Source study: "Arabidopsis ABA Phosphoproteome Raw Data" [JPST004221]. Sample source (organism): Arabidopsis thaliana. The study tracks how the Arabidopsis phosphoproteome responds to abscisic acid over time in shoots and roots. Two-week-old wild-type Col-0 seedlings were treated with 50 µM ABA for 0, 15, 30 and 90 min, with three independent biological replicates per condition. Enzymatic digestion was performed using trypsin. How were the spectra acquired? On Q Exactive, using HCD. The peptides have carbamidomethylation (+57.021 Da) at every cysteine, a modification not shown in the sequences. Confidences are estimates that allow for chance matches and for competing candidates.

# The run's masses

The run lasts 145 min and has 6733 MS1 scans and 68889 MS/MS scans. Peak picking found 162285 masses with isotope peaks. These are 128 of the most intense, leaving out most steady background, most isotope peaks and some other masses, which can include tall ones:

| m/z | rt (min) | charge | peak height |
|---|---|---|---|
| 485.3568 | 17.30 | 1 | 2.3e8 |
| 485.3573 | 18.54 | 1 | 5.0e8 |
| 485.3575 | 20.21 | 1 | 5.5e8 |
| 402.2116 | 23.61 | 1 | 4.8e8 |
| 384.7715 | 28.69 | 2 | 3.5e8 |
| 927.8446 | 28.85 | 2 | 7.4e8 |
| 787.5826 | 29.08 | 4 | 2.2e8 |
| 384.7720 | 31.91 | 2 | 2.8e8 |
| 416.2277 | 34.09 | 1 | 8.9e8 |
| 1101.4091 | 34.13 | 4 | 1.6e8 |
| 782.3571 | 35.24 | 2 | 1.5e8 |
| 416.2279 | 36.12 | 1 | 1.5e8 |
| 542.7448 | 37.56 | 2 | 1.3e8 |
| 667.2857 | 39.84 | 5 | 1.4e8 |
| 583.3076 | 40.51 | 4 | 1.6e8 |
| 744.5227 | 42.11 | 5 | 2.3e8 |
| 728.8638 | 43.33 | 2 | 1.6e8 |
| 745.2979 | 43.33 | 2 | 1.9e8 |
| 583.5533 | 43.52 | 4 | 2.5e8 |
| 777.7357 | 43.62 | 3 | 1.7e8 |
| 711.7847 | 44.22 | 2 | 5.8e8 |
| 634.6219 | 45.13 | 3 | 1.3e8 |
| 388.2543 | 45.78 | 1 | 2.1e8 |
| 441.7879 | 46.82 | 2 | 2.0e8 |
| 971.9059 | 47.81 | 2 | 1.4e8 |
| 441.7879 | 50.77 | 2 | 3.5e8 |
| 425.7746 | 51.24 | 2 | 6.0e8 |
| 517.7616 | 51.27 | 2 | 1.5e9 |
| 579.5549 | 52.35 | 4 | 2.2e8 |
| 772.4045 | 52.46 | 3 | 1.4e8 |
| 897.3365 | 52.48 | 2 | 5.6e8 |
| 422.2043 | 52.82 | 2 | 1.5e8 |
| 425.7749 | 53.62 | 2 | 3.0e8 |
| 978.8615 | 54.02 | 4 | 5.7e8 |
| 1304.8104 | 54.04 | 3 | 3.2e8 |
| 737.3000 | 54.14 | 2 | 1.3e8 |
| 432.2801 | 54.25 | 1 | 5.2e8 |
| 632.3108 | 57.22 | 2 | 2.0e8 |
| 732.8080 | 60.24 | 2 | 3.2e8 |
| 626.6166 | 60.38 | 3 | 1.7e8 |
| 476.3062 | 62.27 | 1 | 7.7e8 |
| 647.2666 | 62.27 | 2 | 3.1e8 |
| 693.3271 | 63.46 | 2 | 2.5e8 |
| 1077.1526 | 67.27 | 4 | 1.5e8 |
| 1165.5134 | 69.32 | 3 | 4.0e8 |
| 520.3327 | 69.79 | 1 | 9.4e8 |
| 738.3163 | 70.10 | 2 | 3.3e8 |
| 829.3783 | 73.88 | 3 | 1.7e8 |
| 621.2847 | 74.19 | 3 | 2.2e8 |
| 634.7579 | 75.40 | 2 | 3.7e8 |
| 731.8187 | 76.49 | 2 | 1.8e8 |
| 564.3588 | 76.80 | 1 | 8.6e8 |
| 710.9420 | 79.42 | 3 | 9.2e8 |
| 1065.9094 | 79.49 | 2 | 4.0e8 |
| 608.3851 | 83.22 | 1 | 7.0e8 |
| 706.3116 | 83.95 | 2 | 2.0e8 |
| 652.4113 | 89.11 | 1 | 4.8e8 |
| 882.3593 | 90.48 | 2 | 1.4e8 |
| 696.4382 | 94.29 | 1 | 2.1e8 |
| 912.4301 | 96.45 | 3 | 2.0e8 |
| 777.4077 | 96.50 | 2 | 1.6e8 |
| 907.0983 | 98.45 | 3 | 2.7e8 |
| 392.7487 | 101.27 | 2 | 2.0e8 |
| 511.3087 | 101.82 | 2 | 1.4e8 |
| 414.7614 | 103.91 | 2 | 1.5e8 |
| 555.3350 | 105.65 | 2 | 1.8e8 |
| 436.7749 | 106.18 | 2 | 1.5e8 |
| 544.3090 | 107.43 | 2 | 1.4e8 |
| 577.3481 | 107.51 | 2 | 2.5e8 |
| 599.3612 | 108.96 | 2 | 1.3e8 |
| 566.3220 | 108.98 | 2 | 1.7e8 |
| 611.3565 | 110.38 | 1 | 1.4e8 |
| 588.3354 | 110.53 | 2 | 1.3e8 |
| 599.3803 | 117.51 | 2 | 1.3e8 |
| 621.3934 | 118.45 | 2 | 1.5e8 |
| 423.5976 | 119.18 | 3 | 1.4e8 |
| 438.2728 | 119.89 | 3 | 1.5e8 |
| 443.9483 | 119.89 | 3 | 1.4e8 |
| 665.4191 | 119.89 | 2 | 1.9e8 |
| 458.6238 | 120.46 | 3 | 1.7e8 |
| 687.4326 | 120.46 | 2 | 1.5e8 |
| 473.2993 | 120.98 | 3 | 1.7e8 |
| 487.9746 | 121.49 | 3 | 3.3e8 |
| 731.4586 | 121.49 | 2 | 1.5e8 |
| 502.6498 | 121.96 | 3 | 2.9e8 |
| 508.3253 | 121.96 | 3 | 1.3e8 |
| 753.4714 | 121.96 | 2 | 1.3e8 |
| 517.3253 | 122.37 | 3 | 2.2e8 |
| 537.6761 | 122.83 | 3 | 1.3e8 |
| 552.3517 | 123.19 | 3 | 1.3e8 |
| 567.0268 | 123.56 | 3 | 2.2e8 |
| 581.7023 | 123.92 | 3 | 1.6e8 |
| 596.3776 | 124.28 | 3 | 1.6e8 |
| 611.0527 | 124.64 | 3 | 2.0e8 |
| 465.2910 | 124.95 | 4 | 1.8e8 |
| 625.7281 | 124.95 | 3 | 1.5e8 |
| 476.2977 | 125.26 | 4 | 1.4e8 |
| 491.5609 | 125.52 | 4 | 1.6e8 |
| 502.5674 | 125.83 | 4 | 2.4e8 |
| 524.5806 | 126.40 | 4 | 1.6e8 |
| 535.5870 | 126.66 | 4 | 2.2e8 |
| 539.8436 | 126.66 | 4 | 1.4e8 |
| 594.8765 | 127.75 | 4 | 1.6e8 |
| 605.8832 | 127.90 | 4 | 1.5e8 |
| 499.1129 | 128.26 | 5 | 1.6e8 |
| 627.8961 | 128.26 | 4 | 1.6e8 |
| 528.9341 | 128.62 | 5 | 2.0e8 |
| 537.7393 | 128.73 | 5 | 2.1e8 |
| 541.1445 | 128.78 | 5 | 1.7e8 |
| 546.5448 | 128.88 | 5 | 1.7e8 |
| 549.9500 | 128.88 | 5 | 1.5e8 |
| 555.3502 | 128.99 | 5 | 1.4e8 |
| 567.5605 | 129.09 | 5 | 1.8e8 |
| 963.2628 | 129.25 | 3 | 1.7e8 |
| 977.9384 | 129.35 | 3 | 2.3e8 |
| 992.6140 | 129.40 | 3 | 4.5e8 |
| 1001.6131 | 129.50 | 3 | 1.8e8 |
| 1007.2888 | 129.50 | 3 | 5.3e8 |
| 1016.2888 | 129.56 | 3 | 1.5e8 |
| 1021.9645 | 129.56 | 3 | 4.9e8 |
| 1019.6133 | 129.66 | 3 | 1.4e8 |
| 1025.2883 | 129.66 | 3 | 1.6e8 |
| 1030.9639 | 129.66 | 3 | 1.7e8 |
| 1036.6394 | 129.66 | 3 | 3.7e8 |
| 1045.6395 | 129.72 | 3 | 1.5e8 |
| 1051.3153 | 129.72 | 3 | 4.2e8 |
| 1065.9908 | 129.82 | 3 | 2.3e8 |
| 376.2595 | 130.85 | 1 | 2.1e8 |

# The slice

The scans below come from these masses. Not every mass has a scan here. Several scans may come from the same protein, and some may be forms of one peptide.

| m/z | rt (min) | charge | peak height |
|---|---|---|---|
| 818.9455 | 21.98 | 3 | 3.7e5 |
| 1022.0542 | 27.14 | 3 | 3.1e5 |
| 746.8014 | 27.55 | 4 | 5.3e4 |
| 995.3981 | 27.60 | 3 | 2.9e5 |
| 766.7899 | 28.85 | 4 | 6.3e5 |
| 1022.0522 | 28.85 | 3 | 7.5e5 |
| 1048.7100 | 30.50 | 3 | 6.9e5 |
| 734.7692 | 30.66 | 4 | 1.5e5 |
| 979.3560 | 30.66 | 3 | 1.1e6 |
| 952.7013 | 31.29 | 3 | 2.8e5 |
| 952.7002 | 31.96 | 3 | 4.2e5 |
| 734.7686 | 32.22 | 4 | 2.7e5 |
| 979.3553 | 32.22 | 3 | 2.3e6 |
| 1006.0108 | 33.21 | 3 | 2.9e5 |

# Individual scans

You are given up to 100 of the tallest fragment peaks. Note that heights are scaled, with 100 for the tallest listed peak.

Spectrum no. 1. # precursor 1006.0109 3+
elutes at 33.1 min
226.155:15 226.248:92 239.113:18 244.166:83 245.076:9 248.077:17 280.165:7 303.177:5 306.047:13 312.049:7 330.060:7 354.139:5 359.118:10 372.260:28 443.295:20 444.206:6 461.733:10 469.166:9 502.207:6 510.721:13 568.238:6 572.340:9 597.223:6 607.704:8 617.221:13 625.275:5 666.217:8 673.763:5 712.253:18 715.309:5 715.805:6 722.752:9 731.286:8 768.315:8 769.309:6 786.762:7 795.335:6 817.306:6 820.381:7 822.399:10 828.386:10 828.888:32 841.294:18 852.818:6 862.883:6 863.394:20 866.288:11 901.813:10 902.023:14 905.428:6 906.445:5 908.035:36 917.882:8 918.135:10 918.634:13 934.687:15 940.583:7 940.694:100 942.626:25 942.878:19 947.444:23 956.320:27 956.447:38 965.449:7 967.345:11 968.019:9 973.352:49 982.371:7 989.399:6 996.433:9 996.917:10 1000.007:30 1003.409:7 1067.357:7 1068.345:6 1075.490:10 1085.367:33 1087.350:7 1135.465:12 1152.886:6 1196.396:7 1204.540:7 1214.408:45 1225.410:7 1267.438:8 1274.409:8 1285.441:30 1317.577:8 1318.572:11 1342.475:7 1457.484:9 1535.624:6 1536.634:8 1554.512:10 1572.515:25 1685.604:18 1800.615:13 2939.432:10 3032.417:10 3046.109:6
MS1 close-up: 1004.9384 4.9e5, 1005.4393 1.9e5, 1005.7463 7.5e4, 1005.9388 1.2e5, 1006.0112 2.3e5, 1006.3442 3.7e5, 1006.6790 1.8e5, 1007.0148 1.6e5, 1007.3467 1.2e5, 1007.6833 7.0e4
Putative peptide: HTDDQDEDEEAGDDIDT(+79.97)S(+79.97)S(+79.97)EEAKPK
Posterior probability: 95%
Fragment ions: y2 (244.166), prec-H3PO4+++ (973.352), b10 (1214.408), b9 (1085.367), prec-H2O+++ (1000.007), b11 (1285.441), y3 (372.260), b8 (956.320), b14 (1572.515), y4 (443.295), b15 (1685.604), b6 (712.253), b7 (841.294), b2 (239.113), y2-H2O (226.155), b16 (1800.615), y10-H3PO4++ (617.221), y14++ (866.288), int DDQ (359.118), b14-H2O (1554.512), y15++ (901.813), y5 (572.340), b4 (469.166), int DE (245.076), b13 (1457.484), y11++ (722.752), y10++ (666.217), b10++ (607.704), y21++ (1274.409), y12-H3PO4++ (731.286), b11-H2O (1267.438), b10-H2O (1196.396), b12 (1342.475), b14++ (786.762), b9-H2O (1067.357), y14-H3PO4++ (817.306), b5 (597.223), b9-NH3 (1068.345), y19++ (1152.886), y15-H3PO4++ (852.818), y11-H3PO4++ (673.763), b3 (354.139)

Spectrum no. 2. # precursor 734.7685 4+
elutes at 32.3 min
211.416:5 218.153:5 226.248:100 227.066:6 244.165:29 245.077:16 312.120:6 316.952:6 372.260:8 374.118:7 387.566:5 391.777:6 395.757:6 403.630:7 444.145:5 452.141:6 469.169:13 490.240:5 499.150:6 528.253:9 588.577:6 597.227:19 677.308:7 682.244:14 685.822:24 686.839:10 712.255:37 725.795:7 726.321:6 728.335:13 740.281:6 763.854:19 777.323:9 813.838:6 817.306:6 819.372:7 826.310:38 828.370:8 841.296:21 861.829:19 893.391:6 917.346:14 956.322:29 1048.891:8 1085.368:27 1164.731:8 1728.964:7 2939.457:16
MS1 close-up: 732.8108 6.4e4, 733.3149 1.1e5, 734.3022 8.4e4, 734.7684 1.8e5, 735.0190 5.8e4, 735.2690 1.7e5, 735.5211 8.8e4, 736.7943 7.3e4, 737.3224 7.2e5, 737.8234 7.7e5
Putative peptide: HTDDQDEDEEAGDDIDTS(+79.97)S(+79.97)EEAKPK
Posterior probability: 45%
Runners-up: HTDDQDEDEEAGDDIDT(+79.97)S(+79.97)SEEAKPK 20%; HTDDQDEDEEAGDDIDT(+79.97)SS(+79.97)EEAKPK 20%
Localization is not certain.
Fragment ions under the best match: y14++ (826.310), b6 (712.255), b8 (956.322), y2 (244.165), b9 (1085.368), b7 (841.296), y15++ (861.829), b5 (597.227), int DE (245.077), y16-H2O++ (917.346), b4 (469.169), y14-H3PO4++ (777.323), y3 (372.260), int EDE (374.118), y14-H2O++ (817.306), y12++ (740.281), int DE-H2O (227.066)

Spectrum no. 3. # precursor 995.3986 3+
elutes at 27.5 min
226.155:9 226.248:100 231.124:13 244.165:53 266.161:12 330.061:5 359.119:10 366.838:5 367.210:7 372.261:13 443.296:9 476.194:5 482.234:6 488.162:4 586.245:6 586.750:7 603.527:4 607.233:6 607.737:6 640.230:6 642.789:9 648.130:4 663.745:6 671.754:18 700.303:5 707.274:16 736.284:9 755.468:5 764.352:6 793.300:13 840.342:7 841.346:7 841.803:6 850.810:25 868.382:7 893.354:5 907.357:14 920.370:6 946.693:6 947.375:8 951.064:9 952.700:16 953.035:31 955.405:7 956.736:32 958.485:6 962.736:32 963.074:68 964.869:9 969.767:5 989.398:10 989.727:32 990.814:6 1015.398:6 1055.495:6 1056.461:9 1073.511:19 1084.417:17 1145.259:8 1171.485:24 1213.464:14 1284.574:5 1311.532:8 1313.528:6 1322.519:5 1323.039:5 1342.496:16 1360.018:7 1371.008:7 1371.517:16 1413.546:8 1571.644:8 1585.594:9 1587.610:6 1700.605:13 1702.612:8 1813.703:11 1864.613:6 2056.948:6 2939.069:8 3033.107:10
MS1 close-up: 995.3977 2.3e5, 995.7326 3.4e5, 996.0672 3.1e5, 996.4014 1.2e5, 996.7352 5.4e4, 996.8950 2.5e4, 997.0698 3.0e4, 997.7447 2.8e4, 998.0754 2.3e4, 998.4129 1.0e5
Compared with scan 1, this peptide measures about 31.84 Da lighter. Shared peaks include that scan's y2, y3 and y4.
Putative peptide: KHTDDQDEDEEAGDDIDTSS(+79.97)EEAKPK
Posterior probability: 90%
Runners-up: KHTDDQDEDEEAGDDIDTS(+79.97)SEEAKPK 5%
Localization is not certain.
Fragment ions under the best match: prec-H3PO4+++ iso1 (963.074), y2 (244.165), prec-H3PO4+++ (962.736), prec-NH3+++ (989.727), y25+++ iso1 (953.035), b15++ (850.810), y10 (1171.485), y10-H3PO4 (1073.511), b11++ (671.754), b9 (1084.417), b12++ (707.274), y25+++ (952.700), b11 (1342.496), b24++ iso1 (1371.517), b10 (1213.464), b16++ (907.357), y3 (372.261), b14++ (793.300), b15 (1700.605), b2 (266.161), b16 (1813.703), int DDQ (359.119), prec-H2O+++ (989.398), y4 (443.296), b17++ (964.869), y9 (1056.461), y11++ (642.789), y2-H2O (226.155), b14 (1585.594), b12 (1413.546), y14 (1571.644), b7 iso1 (841.346), y7 (868.382), y10++ iso1 (586.750), b7 (840.342), y8 (955.405), b24++ (1371.008), y24++ (1360.018), b3 (367.210), b10++ iso1 (607.737), b15-H2O++ (841.803), b10++ (607.233), b18++ (1015.398), y10++ (586.245), b4 (482.234), y9-H3PO4 (958.485), y12++ (700.303), y11 (1284.574), b8-H2O++ (476.194), int DQDE (488.162)

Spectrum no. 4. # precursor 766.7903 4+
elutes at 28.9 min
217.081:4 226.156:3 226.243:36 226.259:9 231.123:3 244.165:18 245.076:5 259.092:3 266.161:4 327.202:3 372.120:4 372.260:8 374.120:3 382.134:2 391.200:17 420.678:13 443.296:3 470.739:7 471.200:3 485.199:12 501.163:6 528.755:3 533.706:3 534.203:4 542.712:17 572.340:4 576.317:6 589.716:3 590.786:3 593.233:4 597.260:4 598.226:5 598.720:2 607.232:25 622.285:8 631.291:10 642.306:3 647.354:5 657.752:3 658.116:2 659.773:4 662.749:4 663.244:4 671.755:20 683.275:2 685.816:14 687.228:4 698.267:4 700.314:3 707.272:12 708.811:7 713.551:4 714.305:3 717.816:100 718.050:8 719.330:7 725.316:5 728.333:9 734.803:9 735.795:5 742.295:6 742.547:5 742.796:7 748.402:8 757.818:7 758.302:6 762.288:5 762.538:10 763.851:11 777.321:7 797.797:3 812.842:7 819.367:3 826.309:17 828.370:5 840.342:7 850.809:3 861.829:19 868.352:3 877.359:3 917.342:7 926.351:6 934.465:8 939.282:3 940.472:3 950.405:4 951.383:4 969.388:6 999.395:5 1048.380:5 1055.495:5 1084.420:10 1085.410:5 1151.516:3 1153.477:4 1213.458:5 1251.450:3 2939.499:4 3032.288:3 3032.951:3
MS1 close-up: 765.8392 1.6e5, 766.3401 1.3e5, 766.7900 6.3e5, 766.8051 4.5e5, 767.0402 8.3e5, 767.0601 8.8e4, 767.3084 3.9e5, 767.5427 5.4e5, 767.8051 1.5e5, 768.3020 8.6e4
Putative peptide: KHTDDQDEDEEAGDDIDTS(+79.97)S(+79.97)EEAKPK
Posterior probability: 35%
Runners-up: KHTDDQDEDEEAGDDIDT(+79.97)SS(+79.97)EEAKPK 30%; KHTDDQDEDEEAGDDIDT(+79.97)S(+79.97)SEEAKPK 30%
Localization is not certain.
Fragment ions under the best match: b10++ (607.232), b11++ (671.755), y15++ (861.829), y2 (244.165), y14++ (826.309), b9++ (542.712), b7++ (420.678), b12++ (707.272), b8++ (485.199), prec-NH3++++ (762.538), b9 (1084.420), y3 (372.260), y14-H3PO4++ (777.321), y15-H3PO4++ (812.842), prec-H3PO4++++ iso2 (742.796), b7 (840.342), y16-H2O++ (917.342), y16++ (926.351), prec-H3PO4++++ (742.295), b8 (969.388), int DE (245.076), prec-H3PO4++++ iso1 (742.547), b10 (1213.458), b10-H2O++ (598.226), prec-H2O++++ (762.288), y18-H3PO4++ (999.395), y18++ (1048.380), b6 (725.316), b2 (266.161), int TD (217.081), b5 (597.260), b11-NH3++ (663.244), b9-NH3++ (534.203), b11-H2O++ (662.749), y5 (572.340), y10-H3PO4 (1153.477), b8-H2O (951.383), b12-H2O++ (698.267), y4 (443.296), b15++ (850.809), y2-H2O (226.156), int EDE (374.120), b9-H2O++ (533.706), int EE (259.092), y10 (1251.450), y13++ (797.797), y16-H3PO4++ (877.359), b10-NH3++ (598.720)

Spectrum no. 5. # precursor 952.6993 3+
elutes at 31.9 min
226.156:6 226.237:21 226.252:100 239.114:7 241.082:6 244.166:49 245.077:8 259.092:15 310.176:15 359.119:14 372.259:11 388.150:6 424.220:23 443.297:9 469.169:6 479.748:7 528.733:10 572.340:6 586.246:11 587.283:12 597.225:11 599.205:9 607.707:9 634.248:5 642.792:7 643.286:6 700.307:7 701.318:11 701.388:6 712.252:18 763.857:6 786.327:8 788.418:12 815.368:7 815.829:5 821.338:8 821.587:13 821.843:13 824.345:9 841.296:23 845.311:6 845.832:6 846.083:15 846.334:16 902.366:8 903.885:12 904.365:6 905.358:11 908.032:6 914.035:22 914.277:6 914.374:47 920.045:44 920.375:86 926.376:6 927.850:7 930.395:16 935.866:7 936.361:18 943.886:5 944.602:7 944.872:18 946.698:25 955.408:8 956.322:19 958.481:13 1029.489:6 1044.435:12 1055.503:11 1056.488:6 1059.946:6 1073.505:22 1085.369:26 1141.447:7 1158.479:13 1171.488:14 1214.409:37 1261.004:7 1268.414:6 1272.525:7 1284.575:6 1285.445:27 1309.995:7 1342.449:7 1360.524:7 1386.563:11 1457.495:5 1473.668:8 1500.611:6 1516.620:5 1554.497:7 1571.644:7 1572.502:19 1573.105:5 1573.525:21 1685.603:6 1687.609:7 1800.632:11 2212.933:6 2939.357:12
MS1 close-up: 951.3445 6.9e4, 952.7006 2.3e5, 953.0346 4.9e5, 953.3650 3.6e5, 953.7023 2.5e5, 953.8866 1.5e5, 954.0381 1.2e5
Against scan 1, the neutral mass is about 159.93 Da lighter. The peaks in common include that scan's b13, b14, b15, b16, y2, y3, y4 and y5. Shifted by that mass, divided by the ion's charge: that scan's y10++ to 586.246, y11++ to 642.792, y14++ to 786.327, y15++ to 821.843.
Putative peptide: HTDDQDEDEEAGDDIDTS(+79.97)SEEAKPK
Posterior probability: 90%
Fragment ions: prec-H3PO4+++ iso1 (920.375), y2 (244.166), prec-H3PO4+++ (920.045), b10 (1214.409), b11 (1285.445), b9 (1085.369), prec-H2O+++ (946.698), b7 (841.296), y10-H3PO4 (1073.505), b14 (1572.502), b8 (956.322), b6 (712.252), int EE (259.092), y10 (1171.488), int DDQ (359.119), y9-H3PO4 (958.481), y15++ (821.843), y7 (788.418), b16 (1800.632), y3 (372.259), y10++ (586.246), b5 (597.225), y9++ (528.733), y4 (443.297), b10++ (607.707), int DE (245.077), y14++ (786.327), y8 (955.408), y14-H3PO4 (1473.668), b2 (239.114), y11++ (642.792), b14-H2O (1554.497), y12++ (700.307), y9-H3PO4++ (479.748), y14 (1571.644), b15 (1685.603), y6 (701.388), y2-H2O (226.156), int EE-H2O (241.082), b4 (469.169), y11 (1284.575), y5 (572.340), b11-NH3 (1268.414), b13 (1457.495)

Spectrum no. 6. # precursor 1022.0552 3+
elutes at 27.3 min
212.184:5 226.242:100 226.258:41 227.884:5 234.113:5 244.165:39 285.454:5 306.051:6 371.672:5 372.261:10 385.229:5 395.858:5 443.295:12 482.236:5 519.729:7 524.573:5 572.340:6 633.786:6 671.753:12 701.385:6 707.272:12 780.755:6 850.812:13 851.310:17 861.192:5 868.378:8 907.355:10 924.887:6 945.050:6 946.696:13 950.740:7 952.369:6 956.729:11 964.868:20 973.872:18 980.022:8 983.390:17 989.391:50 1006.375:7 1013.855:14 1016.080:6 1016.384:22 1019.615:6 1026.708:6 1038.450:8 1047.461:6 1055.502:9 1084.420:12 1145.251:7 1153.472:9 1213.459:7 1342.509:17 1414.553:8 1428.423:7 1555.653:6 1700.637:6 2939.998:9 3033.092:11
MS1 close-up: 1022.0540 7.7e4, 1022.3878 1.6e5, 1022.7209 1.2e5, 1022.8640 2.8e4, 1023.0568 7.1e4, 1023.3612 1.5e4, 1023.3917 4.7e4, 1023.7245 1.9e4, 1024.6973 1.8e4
Relative to scan 3, the neutral mass is about 79.97 Da heavier. Shared peaks include scan 3's b12++, b15++, b16++, b17++, y2, y3, y4 and y7.
Putative peptide: KHTDDQDEDEEAGDDIDTS(+79.97)S(+79.97)EEAKPK
Posterior probability: 65%
Runners-up: KHTDDQDEDEEAGDDIDT(+79.97)SS(+79.97)EEAKPK 25%
Localization is not certain.
Fragment ions under the best match: prec-H3PO4+++ (989.391), y2 (244.165), prec-NH3+++ (1016.384), b17++ (964.868), b11 (1342.509), b15++ iso1 (851.310), b15++ (850.812), b11++ (671.753), b12++ (707.272), y4 (443.295), b9 (1084.420), b16++ (907.355), y3 (372.261), y10-H3PO4 (1153.472), y7 (868.378), y9-H3PO4 (1038.450), y9-H3PO4++ (519.729), b10 (1213.459), b18-H2O++ (1006.375), b8-NH3 (952.369), y11-H3PO4++ (633.786), y6 (701.385), y5 (572.340), b4 (482.236)

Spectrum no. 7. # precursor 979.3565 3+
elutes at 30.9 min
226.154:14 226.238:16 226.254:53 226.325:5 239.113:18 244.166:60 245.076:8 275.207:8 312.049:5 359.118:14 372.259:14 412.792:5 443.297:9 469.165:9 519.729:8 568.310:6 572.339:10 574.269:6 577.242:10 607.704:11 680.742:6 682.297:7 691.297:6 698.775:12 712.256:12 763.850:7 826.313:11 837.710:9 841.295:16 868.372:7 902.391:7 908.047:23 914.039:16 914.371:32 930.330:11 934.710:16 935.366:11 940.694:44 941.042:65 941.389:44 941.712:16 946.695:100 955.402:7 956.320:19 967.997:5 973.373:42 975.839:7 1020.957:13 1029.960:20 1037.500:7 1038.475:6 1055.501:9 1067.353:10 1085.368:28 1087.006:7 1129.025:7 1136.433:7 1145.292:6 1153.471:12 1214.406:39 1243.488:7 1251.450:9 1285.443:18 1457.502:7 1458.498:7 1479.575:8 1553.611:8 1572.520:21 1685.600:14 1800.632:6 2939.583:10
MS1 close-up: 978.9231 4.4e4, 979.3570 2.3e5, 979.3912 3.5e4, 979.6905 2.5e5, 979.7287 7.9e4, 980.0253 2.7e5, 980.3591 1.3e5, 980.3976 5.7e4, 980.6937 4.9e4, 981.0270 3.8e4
Putative peptide: HTDDQDEDEEAGDDIDTS(+79.97)S(+79.97)EEAKPK
Posterior probability: 45%
Runners-up: HTDDQDEDEEAGDDIDT(+79.97)SS(+79.97)EEAKPK 35%; HTDDQDEDEEAGDDIDT(+79.97)S(+79.97)SEEAKPK 15%
Localization is not certain.
Fragment ions under the best match: prec-H3PO4+++ (946.695), y2 (244.166), b10 (1214.406), b9 (1085.368), b14 (1572.520), b8 (956.320), b11 (1285.443), b2 (239.113), b7 (841.295), y2-H2O (226.154), b15 (1685.600), y3 (372.259), int DDQ (359.118), y10-H3PO4 (1153.471), b6 (712.256), y14++ (826.313), b10++ (607.704), y10-H3PO4++ (577.242), b9-H2O (1067.353), y5 (572.339), y4 (443.297), y10 (1251.450), b4 (469.165), y9-H3PO4++ (519.729), y12 (1479.575), int DE (245.076), b13 iso1 (1458.498), b13 (1457.502), y7 (868.372), y9 (1136.433), y12-H3PO4++ (691.297), b16 (1800.632)

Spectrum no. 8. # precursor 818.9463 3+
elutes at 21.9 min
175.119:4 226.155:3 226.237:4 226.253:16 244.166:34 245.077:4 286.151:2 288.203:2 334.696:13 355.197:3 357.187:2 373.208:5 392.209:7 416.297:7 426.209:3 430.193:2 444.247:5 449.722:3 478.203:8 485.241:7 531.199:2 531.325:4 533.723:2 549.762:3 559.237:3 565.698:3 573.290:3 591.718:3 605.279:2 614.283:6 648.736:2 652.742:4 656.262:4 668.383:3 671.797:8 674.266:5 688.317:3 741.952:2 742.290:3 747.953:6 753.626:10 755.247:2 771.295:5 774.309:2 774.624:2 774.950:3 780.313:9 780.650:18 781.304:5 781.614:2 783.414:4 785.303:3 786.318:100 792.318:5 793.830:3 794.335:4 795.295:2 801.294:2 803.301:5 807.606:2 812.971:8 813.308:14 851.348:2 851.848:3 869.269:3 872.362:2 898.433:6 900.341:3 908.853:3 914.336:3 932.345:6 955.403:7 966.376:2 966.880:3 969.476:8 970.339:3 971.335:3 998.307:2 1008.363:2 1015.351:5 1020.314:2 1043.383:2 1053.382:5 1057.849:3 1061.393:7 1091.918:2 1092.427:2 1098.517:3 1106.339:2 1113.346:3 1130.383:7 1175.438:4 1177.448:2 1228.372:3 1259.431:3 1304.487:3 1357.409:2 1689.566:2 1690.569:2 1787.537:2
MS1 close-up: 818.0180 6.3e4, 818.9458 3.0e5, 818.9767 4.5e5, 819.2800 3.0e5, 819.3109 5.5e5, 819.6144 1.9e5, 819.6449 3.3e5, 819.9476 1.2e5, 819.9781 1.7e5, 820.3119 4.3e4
Putative peptide: ADKDEDEEENET(+79.97)S(+79.97)DDEAEPK
Posterior probability: 99%
Fragment ions: y7-NH3 (786.318), y2 (244.166), b9 (1061.393), b8 (932.345), b6 (674.266), y3 (373.208), b7 (803.301), y9-H3PO4 (1053.382), y4 (444.247), b11++ (652.742), b10 (1175.438), int DE (245.077), y2-H2O (226.155), b5 (559.237), y3-H2O (355.197), b8-H2O (914.336), b7-H2O (785.303), b11 (1304.487), y8 iso1 (971.335), y10-H3PO4++ (591.718), y5 (573.290), y6 (688.317), y8 (970.339), y8-H3PO4 (872.362), y11-H3PO4++ (648.736), b4 (430.193), b9-H2O (1043.383), b9++ (531.199), b18++ (1106.339)

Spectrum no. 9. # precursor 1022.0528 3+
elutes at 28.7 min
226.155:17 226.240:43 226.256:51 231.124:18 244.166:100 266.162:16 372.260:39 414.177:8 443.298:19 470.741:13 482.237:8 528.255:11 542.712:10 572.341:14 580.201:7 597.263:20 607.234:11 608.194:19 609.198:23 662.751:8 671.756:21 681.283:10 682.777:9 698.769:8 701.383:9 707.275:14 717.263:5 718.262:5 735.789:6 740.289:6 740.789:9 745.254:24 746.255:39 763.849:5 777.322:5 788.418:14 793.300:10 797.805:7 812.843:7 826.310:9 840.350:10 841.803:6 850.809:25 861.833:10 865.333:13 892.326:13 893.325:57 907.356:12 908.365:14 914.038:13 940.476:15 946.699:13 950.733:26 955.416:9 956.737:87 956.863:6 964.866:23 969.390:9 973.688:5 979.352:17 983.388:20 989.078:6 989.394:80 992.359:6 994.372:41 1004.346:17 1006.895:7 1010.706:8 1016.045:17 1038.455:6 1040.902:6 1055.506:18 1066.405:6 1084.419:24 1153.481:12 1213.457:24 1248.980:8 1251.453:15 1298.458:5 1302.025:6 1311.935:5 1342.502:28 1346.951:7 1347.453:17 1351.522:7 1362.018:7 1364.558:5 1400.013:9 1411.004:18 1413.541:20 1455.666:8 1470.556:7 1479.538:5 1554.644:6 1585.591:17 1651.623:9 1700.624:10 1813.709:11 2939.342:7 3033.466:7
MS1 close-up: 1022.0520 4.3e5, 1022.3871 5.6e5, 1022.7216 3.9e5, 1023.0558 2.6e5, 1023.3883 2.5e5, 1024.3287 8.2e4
Against scan 3, the neutral mass is about 79.96 Da heavier. Shared peaks include scan 3's b15++, b16, b16++, b17++, y2, y3, y4 and y8. Moved by the same mass, divided by the ion's charge: scan 3's b24++ to 1411.004, y10 to 1251.453, y11 to 1364.558, y11++ to 682.777, y12++ to 740.289.
Putative peptide: KHTDDQDEDEEAGDDIDT(+79.97)S(+79.97)SEEAKPK
Posterior probability: 90%
Fragment ions: y2 (244.166), prec-H3PO4+++ (989.394), y3 (372.260), b11 (1342.502), b15++ (850.809), b10 (1213.457), b9 (1084.419), b17++ (964.866), b11++ (671.756), b5 (597.263), b12 (1413.541), y4 (443.298), b24++ (1411.004), y25+++ (979.352), y2-H2O (226.155), prec-H2O+++ (1016.045), b14 (1585.591), b23++ iso1 (1347.453), b2 (266.162), y10 (1251.453), b12++ (707.275), y7 (788.418), y5 (572.341), b16++ (907.356), y10-H3PO4 (1153.481), b10++ (607.234), b16 (1813.709), b7 (840.350), b14++ (793.300), b9++ (542.712), y15++ (861.833), b15 (1700.624), y11++ (682.777), y8 (955.416), b8 (969.390), y12++ iso1 (740.789), y24++ (1400.013), y6 (701.383), y14++ (826.310), y14 (1651.623), b11-H2O++ (662.751), b4 (482.237), b12-NH3++ (698.769), b24-H3PO4++ (1362.018), b13 (1470.556), y15-H3PO4++ (812.843), b23++ (1346.951), y13++ (797.805), b9-H2O (1066.405), y12++ (740.289), b15-H2O++ (841.803), y9-H3PO4 (1038.455), b13++ (735.789), y14-H3PO4++ (777.322), y11 (1364.558)

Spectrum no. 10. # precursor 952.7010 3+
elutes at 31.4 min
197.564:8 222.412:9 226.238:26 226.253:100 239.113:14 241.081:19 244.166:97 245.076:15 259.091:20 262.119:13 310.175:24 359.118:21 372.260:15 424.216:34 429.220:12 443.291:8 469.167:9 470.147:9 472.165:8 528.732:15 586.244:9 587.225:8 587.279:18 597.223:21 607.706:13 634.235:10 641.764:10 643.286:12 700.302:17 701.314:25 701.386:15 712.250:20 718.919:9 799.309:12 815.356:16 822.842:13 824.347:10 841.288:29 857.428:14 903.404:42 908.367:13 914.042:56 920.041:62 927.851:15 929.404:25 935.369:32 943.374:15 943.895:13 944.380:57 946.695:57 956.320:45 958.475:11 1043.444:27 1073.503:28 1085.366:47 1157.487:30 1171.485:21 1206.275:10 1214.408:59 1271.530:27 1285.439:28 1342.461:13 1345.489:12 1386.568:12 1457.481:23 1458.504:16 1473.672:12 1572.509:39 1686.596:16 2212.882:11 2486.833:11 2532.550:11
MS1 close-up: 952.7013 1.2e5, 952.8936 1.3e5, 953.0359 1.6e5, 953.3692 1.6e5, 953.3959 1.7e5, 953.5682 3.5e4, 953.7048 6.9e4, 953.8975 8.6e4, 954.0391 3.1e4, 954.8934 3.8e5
Putative peptide: HTDDQDEDEEAGDDIDTSS(+79.97)EEAKPK
Posterior probability: 50%
Runners-up: HTDDQDEDEEAGDDIDTS(+79.97)SEEAKPK 50%
Localization is not certain.
Fragment ions under the best match: y2 (244.166), prec-H3PO4+++ (920.041), b10 (1214.408), prec-H2O+++ (946.695), b9 (1085.366), b8 (956.320), b14 (1572.509), b7 (841.288), b11 (1285.439), y10-H3PO4 (1073.503), b13 (1457.481), y10 (1171.485), b5 (597.223), int DDQ (359.118), int EE (259.091), b6 (712.250), int EE-H2O (241.081), y12++ (700.302), y3 (372.260), y6 (701.386), y9++ (528.732), int DE (245.076), y8-H3PO4 (857.428), b2 (239.113), b10++ (607.706), b12 (1342.461), y14-H3PO4 (1473.672), y8-H3PO4++ (429.220), y9-H3PO4 (958.475), b8-NH3++ (470.147), b4 (469.167), y10++ (586.244), y4 (443.291)

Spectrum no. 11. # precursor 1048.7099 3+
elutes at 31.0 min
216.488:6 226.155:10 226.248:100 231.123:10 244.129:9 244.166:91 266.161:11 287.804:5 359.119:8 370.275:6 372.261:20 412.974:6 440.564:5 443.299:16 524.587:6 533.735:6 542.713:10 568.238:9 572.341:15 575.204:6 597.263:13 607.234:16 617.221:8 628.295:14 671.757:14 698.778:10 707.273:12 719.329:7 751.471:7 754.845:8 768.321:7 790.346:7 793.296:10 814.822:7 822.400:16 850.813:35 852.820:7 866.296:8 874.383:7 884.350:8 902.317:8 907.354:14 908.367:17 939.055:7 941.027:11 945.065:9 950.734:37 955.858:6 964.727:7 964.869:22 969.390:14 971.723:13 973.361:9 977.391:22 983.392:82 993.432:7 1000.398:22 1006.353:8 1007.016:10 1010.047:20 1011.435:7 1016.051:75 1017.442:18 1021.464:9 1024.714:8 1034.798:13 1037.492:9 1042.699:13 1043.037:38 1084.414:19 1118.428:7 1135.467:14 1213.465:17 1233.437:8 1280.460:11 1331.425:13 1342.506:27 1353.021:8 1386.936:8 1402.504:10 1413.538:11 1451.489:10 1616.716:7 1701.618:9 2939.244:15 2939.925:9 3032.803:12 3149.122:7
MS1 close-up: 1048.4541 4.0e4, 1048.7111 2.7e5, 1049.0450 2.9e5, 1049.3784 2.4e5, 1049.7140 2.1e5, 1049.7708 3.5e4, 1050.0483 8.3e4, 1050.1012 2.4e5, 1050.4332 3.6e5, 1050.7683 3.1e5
Compared with scan 9, this peptide measures about 79.97 Da heavier. Recurring here: scan 9's b14++, b15++, b16++, b17++, y2, y3, y4 and y5. Moved by the same mass, divided by the ion's charge: that scan's b23++ to 1386.936, y10 to 1331.425, y14++ to 866.296.
Putative peptide: KHTDDQDEDEEAGDDIDT(+79.97)S(+79.97)S(+79.97)EEAKPK
Posterior probability: 95%
Fragment ions: y2 (244.166), prec-H3PO4+++ (1016.051), prec-NH3+++ (1043.037), b15++ (850.813), b11 (1342.506), b17++ (964.869), y3 (372.261), b9 (1084.414), b10 (1213.465), b10++ (607.234), y4 (443.299), y5 (572.341), b11++ (671.757), b16++ (907.354), b8 (969.390), y10 (1331.425), prec-H2O+++ (1042.699), b5 (597.263), b12++ (707.273), b12 (1413.538), b2 (266.161), b9++ (542.713), b14++ (793.296), y2-H2O (226.155), int DDQ (359.119), y14++ (866.296), y10-H3PO4 (1233.437), b23++ (1386.936), y10-H3PO4++ (617.221), y15-H3PO4++ (852.820), y9-H3PO4 (1118.428), b17-H2O++ (955.858)

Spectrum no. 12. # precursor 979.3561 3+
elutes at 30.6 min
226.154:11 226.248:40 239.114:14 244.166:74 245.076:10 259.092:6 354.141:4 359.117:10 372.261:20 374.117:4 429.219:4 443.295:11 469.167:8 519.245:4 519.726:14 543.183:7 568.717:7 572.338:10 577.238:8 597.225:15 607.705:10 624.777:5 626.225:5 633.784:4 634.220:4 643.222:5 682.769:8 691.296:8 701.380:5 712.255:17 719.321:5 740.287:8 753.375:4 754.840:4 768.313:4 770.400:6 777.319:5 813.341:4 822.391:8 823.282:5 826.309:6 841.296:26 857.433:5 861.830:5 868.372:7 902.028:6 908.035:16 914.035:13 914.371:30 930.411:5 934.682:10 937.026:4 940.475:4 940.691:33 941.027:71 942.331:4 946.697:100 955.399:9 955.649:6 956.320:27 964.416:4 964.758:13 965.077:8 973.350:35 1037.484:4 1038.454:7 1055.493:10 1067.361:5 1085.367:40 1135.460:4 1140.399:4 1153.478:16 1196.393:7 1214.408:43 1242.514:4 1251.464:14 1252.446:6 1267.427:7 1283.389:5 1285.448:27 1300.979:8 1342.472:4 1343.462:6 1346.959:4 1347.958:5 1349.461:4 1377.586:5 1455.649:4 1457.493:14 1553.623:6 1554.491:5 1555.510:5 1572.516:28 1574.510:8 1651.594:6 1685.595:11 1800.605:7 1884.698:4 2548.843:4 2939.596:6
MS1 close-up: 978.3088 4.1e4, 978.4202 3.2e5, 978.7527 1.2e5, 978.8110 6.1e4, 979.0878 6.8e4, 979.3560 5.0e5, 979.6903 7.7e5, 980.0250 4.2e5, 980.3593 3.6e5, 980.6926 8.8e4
Against scan 1, the neutral mass is about 79.96 Da lighter. Recurring here: that scan's b13, b14, b15, b16, y2, y3, y4 and y5. Shifted by that mass, divided by the ion's charge: scan 1's y10++ to 626.225, y11++ to 682.769, y14++ to 826.309, y15++ to 861.830.
Putative peptide: HTDDQDEDEEAGDDIDT(+79.97)SS(+79.97)EEAKPK
Posterior probability: 95%
Fragment ions: prec-H3PO4+++ (946.697), y2 (244.166), b10 (1214.408), b9 (1085.367), prec-H2O+++ (973.350), b14 (1572.516), b8 (956.320), b11 (1285.448), b7 (841.296), y3 (372.261), b6 (712.255), y10-H3PO4 (1153.478), b5 (597.225), b2 (239.114), y10 (1251.464), y9-H3PO4++ (519.726), b13 (1457.493), y2-H2O (226.154), b15 (1685.595), y4 (443.295), int DE (245.076), b10++ (607.705), y5 (572.338), int DDQ (359.117), y8 (955.399), y11++ (682.769), y10-H3PO4++ (577.238), y12-H3PO4++ (691.296), b4 (469.167), y12++ (740.287), y7 (868.372), b11-H2O (1267.427), y9-H3PO4 (1038.454), b10-H2O (1196.393), b16 (1800.605), b9++ (543.183), y9++ (568.717), y14++ (826.309), y14-H3PO4 (1553.623), int EE (259.092), y14 (1651.594), y7-H3PO4 (770.400), y6 (701.380), y8-H3PO4 (857.433), y14-H3PO4++ (777.319), b9-H2O (1067.361), b14-NH3 (1555.510), y15++ (861.830), y10++ (626.225), b7-H2O (823.282), b14-H2O (1554.491), b11++ (643.222), b11-H2O++ (634.220), b23++ (1346.959), b3 (354.141), b17-H3PO4++ (942.331), y23++ (1349.461), y11-H3PO4++ (633.784), b12 (1342.472), int EDE (374.117), y8-H3PO4++ (429.219)

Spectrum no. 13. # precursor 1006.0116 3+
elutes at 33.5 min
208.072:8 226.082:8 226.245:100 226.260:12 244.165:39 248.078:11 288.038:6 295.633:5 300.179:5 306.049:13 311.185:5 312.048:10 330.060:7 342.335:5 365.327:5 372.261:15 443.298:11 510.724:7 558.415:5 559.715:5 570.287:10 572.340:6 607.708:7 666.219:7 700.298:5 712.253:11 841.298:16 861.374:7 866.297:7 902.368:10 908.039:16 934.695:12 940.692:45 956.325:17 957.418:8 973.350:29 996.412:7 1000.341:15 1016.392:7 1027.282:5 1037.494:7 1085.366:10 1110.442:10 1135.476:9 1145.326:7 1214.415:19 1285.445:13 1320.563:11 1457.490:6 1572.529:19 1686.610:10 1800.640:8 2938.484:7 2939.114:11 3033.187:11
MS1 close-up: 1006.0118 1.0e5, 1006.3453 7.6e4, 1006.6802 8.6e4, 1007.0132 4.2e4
Same precursor as scan 1 and at about the same time. Recurring here: scan 1's b14, b16, y2, y3, y4, y5, y10++ and y14++.
Putative peptide: HTDDQDEDEEAGDDIDT(+79.97)S(+79.97)S(+79.97)EEAKPK
Posterior probability: 98%
Fragment ions: y2 (244.165), prec-H3PO4+++ (973.350), b14 (1572.529), b10 (1214.415), b8 (956.325), b7 (841.298), prec-NH3+++ (1000.341), y3 (372.261), b11 (1285.445), y4 (443.298), b6 (712.253), b9 (1085.366), b16 (1800.640), b4-H2O++ (226.082), y14++ (866.297), y10++ (666.219), b10++ (607.708), y5 (572.340), b13 (1457.490), y9-H3PO4++ (559.715)

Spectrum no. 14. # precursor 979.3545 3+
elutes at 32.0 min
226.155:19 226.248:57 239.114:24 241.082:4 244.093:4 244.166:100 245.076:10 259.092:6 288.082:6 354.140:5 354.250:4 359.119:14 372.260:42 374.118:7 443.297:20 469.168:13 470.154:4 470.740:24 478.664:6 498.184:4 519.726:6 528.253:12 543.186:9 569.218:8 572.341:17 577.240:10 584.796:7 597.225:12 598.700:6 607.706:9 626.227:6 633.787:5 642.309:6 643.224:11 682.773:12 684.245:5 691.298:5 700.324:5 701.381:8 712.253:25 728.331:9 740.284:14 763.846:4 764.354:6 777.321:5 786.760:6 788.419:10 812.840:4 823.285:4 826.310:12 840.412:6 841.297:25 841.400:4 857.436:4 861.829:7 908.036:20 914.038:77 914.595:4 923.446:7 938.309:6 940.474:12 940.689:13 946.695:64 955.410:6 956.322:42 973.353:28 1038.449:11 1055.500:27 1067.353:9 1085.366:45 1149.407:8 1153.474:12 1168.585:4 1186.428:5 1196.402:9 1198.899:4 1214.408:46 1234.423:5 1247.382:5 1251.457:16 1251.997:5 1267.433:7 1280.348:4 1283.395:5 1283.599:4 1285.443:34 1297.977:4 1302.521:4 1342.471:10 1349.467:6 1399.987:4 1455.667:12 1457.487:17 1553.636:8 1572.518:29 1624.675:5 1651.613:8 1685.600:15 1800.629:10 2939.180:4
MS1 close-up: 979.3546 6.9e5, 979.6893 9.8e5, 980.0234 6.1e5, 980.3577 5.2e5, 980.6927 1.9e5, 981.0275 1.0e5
Same precursor as scan 12. A modification may sit on another residue here, which would move the fragments between the two sites. The peaks in common include that scan's y10, y10++, y11++, y12++, y14, y14++, y15++ and y23++.
Putative peptide: HTDDQDEDEEAGDDIDT(+79.97)S(+79.97)SEEAKPK
Posterior probability: 90%
Runners-up: HTDDQDEDEEAGDDIDT(+79.97)SS(+79.97)EEAKPK 5%
Localization is not certain.
Fragment ions under the best match: y2 (244.166), prec-H3PO4+++ (946.695), b10 (1214.408), b9 (1085.366), y3 (372.260), b8 (956.322), b11 (1285.443), b14 (1572.518), prec-H2O+++ (973.353), b7 (841.297), b6 (712.253), b2 (239.114), y4 (443.297), y2-H2O (226.155), b13 (1457.487), y5 (572.341), y10 (1251.457), b15 (1685.600), int DDQ (359.119), y12++ (740.284), b4 (469.168), y14++ (826.310), y11++ (682.773), b5 (597.225), y10-H3PO4 (1153.474), y9-H3PO4 (1038.449), b11++ (643.224), y7 (788.419), b16 (1800.629), y10-H3PO4++ (577.240), b12 (1342.471), int DE (245.076), b9++ (543.186), b9-H2O (1067.353), b10-H2O (1196.402), b10++ (607.706), y14-H3PO4 (1553.636), y14 (1651.613), y6 (701.381), int EDE (374.118), b11-H2O (1267.433), y15++ (861.829), b14++ (786.760), int GDD (288.082), b8++ (478.664), y10++ (626.227), b8-H2O (938.309), y23++ (1349.467), y8 (955.410), y9-H3PO4++ (519.726), int EE (259.092), b10-H2O++ (598.700), y11-H3PO4++ (633.787), y14-H3PO4++ (777.321), y10-NH3 (1234.423), y15-H3PO4 (1624.675), b3 (354.140), b21++ (1247.382), y12-H3PO4++ (691.298), y15-H3PO4++ (812.840), y8-H3PO4 (857.436), y24++ (1399.987), b8-NH3++ (470.154), int EE-H2O (241.082), y3-H2O (354.250), b7-H2O (823.285), int DQ (244.093)

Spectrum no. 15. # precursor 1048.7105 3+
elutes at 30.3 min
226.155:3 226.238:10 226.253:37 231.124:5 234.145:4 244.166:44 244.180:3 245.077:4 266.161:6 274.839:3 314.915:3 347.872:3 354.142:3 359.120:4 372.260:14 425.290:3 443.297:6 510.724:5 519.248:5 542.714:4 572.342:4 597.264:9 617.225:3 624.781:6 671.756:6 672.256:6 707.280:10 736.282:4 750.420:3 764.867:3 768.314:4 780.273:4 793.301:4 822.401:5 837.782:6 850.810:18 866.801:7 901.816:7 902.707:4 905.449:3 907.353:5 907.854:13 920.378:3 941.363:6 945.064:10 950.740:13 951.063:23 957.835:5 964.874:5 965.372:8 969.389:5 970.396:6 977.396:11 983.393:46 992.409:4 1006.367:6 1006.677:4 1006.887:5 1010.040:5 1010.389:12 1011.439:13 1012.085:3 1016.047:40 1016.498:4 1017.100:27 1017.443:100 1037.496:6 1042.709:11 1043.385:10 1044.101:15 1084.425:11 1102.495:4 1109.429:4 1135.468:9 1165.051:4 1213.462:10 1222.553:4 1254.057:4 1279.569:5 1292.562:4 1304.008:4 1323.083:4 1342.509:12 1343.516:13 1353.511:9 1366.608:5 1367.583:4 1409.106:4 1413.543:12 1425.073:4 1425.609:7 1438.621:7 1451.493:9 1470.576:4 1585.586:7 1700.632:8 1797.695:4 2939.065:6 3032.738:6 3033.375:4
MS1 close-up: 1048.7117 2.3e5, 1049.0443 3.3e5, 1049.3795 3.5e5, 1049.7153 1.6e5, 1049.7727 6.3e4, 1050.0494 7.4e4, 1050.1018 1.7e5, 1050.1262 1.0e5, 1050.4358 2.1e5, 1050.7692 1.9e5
The same precursor as scan 11. Shared peaks include that scan's b14++, b15++, b16++, b17++, y2, y3, y4 and y5.
Putative peptide: KHTDDQDEDEEAGDDIDT(+79.97)S(+79.97)S(+79.97)EEAKPK
Posterior probability: 98%
Fragment ions: y2 (244.166), prec-H3PO4+++ (1016.047), b15++ (850.810), y3 (372.260), b11 iso1 (1343.516), b12 (1413.543), b11 (1342.509), b9 (1084.425), prec-H2O+++ (1042.709), b10 (1213.462), b12++ (707.280), b5 (597.264), b17++ iso1 (965.372), b15 (1700.632), y15++ (901.816), b14 (1585.586), b2 (266.161), b11++ iso1 (672.256), y4 (443.297), b11++ (671.756), y13++ (837.782), b16++ (907.353), b17++ (964.874), y16-NH3++ (957.835), b8 (969.389), y12++ (780.273), b14++ (793.301), b13 (1470.576), y5 (572.342), int DDQ (359.120), b9++ (542.714), y2-H2O (226.155), y10-H3PO4++ (617.225), y4-H2O (425.290), int HTD (354.142)

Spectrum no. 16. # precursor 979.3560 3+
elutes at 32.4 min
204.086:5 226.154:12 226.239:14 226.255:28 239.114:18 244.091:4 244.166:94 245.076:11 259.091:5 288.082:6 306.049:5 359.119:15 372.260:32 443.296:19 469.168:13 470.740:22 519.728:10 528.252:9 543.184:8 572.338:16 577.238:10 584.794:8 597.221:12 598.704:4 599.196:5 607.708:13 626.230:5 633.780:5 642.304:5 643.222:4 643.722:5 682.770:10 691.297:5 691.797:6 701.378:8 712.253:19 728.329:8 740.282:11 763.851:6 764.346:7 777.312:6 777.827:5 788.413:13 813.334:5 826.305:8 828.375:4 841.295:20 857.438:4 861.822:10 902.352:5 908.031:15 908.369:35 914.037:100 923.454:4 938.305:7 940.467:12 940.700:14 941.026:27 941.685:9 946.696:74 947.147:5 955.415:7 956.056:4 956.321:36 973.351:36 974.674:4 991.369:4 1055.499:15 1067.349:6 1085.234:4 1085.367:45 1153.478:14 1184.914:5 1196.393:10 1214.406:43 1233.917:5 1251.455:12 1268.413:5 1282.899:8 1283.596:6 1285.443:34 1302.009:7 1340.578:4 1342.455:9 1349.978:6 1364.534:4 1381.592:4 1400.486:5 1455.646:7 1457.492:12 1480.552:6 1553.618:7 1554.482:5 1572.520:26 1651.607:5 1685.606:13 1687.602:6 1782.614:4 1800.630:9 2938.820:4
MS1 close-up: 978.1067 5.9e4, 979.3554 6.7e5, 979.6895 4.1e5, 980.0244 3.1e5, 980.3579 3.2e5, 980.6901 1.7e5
The same precursor as scan 12, but 2 min later. A modification may sit on another residue here, which would move the fragments between the two sites. Recurring here: scan 12's y8, y10, y10++, y11++, y12++, y14, y14++ and y15++.
Putative peptide: HTDDQDEDEEAGDDIDT(+79.97)S(+79.97)SEEAKPK
Posterior probability: 95%
Fragment ions: y2 (244.166), prec-H3PO4+++ (946.696), b9 (1085.367), b10 (1214.406), prec-H2O+++ (973.351), b8 (956.321), b11 (1285.443), y3 (372.260), b14 (1572.520), b7 (841.295), b6 (712.253), y4 (443.296), b2 (239.114), y5 (572.338), int DDQ (359.119), y10-H3PO4 (1153.478), b10++ (607.708), y7 (788.413), b4 (469.168), b15 (1685.606), b13 (1457.492), y10 (1251.455), y2-H2O (226.154), b5 (597.221), y12++ (740.282), int DE (245.076), y11++ (682.770), y15++ (861.822), y9-H3PO4++ (519.728), b10-H2O (1196.393), y10-H3PO4++ (577.238), b16 (1800.630), b12 (1342.455), y6 (701.378), y14++ (826.305), b9++ (543.184), b22++ (1282.899), b8-H2O (938.305), y8 (955.415), y14-H3PO4 (1553.618), b9-H2O (1067.349), int GDD (288.082), y12-H3PO4++ iso1 (691.797), y14-H3PO4++ (777.312), y14 (1651.607), int EE (259.091), b22-H3PO4++ (1233.917), b11++ iso1 (643.722), b11-NH3 (1268.413), b10-NH3++ (599.196), y11-H3PO4++ (633.780), y10++ (626.230), y12-H3PO4++ (691.297), b10-H2O++ (598.704), y12-H3PO4 (1381.592), b11++ (643.222), b16-H2O (1782.614), y8-H3PO4 (857.438), int DQ (244.091), y11 (1364.534)

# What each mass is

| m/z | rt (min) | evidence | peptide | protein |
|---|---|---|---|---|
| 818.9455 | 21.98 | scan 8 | ADKDEDEEENET(+79.97)S(+79.97)DDEAEPK | Tudor/PWWP/MBT superfamily protein (A0A178UB98) |
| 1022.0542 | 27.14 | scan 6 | KHTDDQDEDEEAGDDIDTS(+79.97)S(+79.97)EEAKPK (site uncertain) | Tudor/PWWP/MBT superfamily protein (A0A178UB98) |
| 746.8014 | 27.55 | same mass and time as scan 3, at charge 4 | KHTDDQDEDEEAGDDIDTSS(+79.97)EEAKPK (site uncertain) | Tudor/PWWP/MBT superfamily protein (A0A178UB98) |
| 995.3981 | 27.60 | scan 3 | KHTDDQDEDEEAGDDIDTSS(+79.97)EEAKPK (site uncertain) | Tudor/PWWP/MBT superfamily protein (A0A178UB98) |
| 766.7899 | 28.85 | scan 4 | KHTDDQDEDEEAGDDIDTS(+79.97)S(+79.97)EEAKPK (site uncertain) | Tudor/PWWP/MBT superfamily protein (A0A178UB98) |
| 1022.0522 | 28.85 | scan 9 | KHTDDQDEDEEAGDDIDT(+79.97)S(+79.97)SEEAKPK | Tudor/PWWP/MBT superfamily protein (A0A178UB98) |
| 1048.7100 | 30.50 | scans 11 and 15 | KHTDDQDEDEEAGDDIDT(+79.97)S(+79.97)S(+79.97)EEAKPK | Tudor/PWWP/MBT superfamily protein (A0A178UB98) |
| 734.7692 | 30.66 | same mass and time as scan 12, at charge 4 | HTDDQDEDEEAGDDIDT(+79.97)SS(+79.97)EEAKPK | Tudor/PWWP/MBT superfamily protein (A0A178UB98) |
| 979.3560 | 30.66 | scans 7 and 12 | HTDDQDEDEEAGDDIDT(+79.97)SS(+79.97)EEAKPK | Tudor/PWWP/MBT superfamily protein (A0A178UB98) |
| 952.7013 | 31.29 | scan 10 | HTDDQDEDEEAGDDIDTSS(+79.97)EEAKPK (site uncertain) | Tudor/PWWP/MBT superfamily protein (A0A178UB98) |
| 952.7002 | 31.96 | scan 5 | HTDDQDEDEEAGDDIDTS(+79.97)SEEAKPK | Tudor/PWWP/MBT superfamily protein (A0A178UB98) |
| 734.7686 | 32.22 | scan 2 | HTDDQDEDEEAGDDIDTS(+79.97)S(+79.97)EEAKPK (site uncertain) | Tudor/PWWP/MBT superfamily protein (A0A178UB98) |
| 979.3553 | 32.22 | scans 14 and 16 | HTDDQDEDEEAGDDIDT(+79.97)S(+79.97)SEEAKPK | Tudor/PWWP/MBT superfamily protein (A0A178UB98) |
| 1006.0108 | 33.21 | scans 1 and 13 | HTDDQDEDEEAGDDIDT(+79.97)S(+79.97)S(+79.97)EEAKPK | Tudor/PWWP/MBT superfamily protein (A0A178UB98) |

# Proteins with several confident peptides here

- Scans 1, 2, 3, 4, 5, 6, 7, 8, 9, 10, 11, 12, 13, 14, 15 and 16: 3 peptides of Tudor/PWWP/MBT superfamily protein (AXX17_At5g10620, A0A178UB98). These scans cover residues 214-239 and 271-290 of its 397 residues.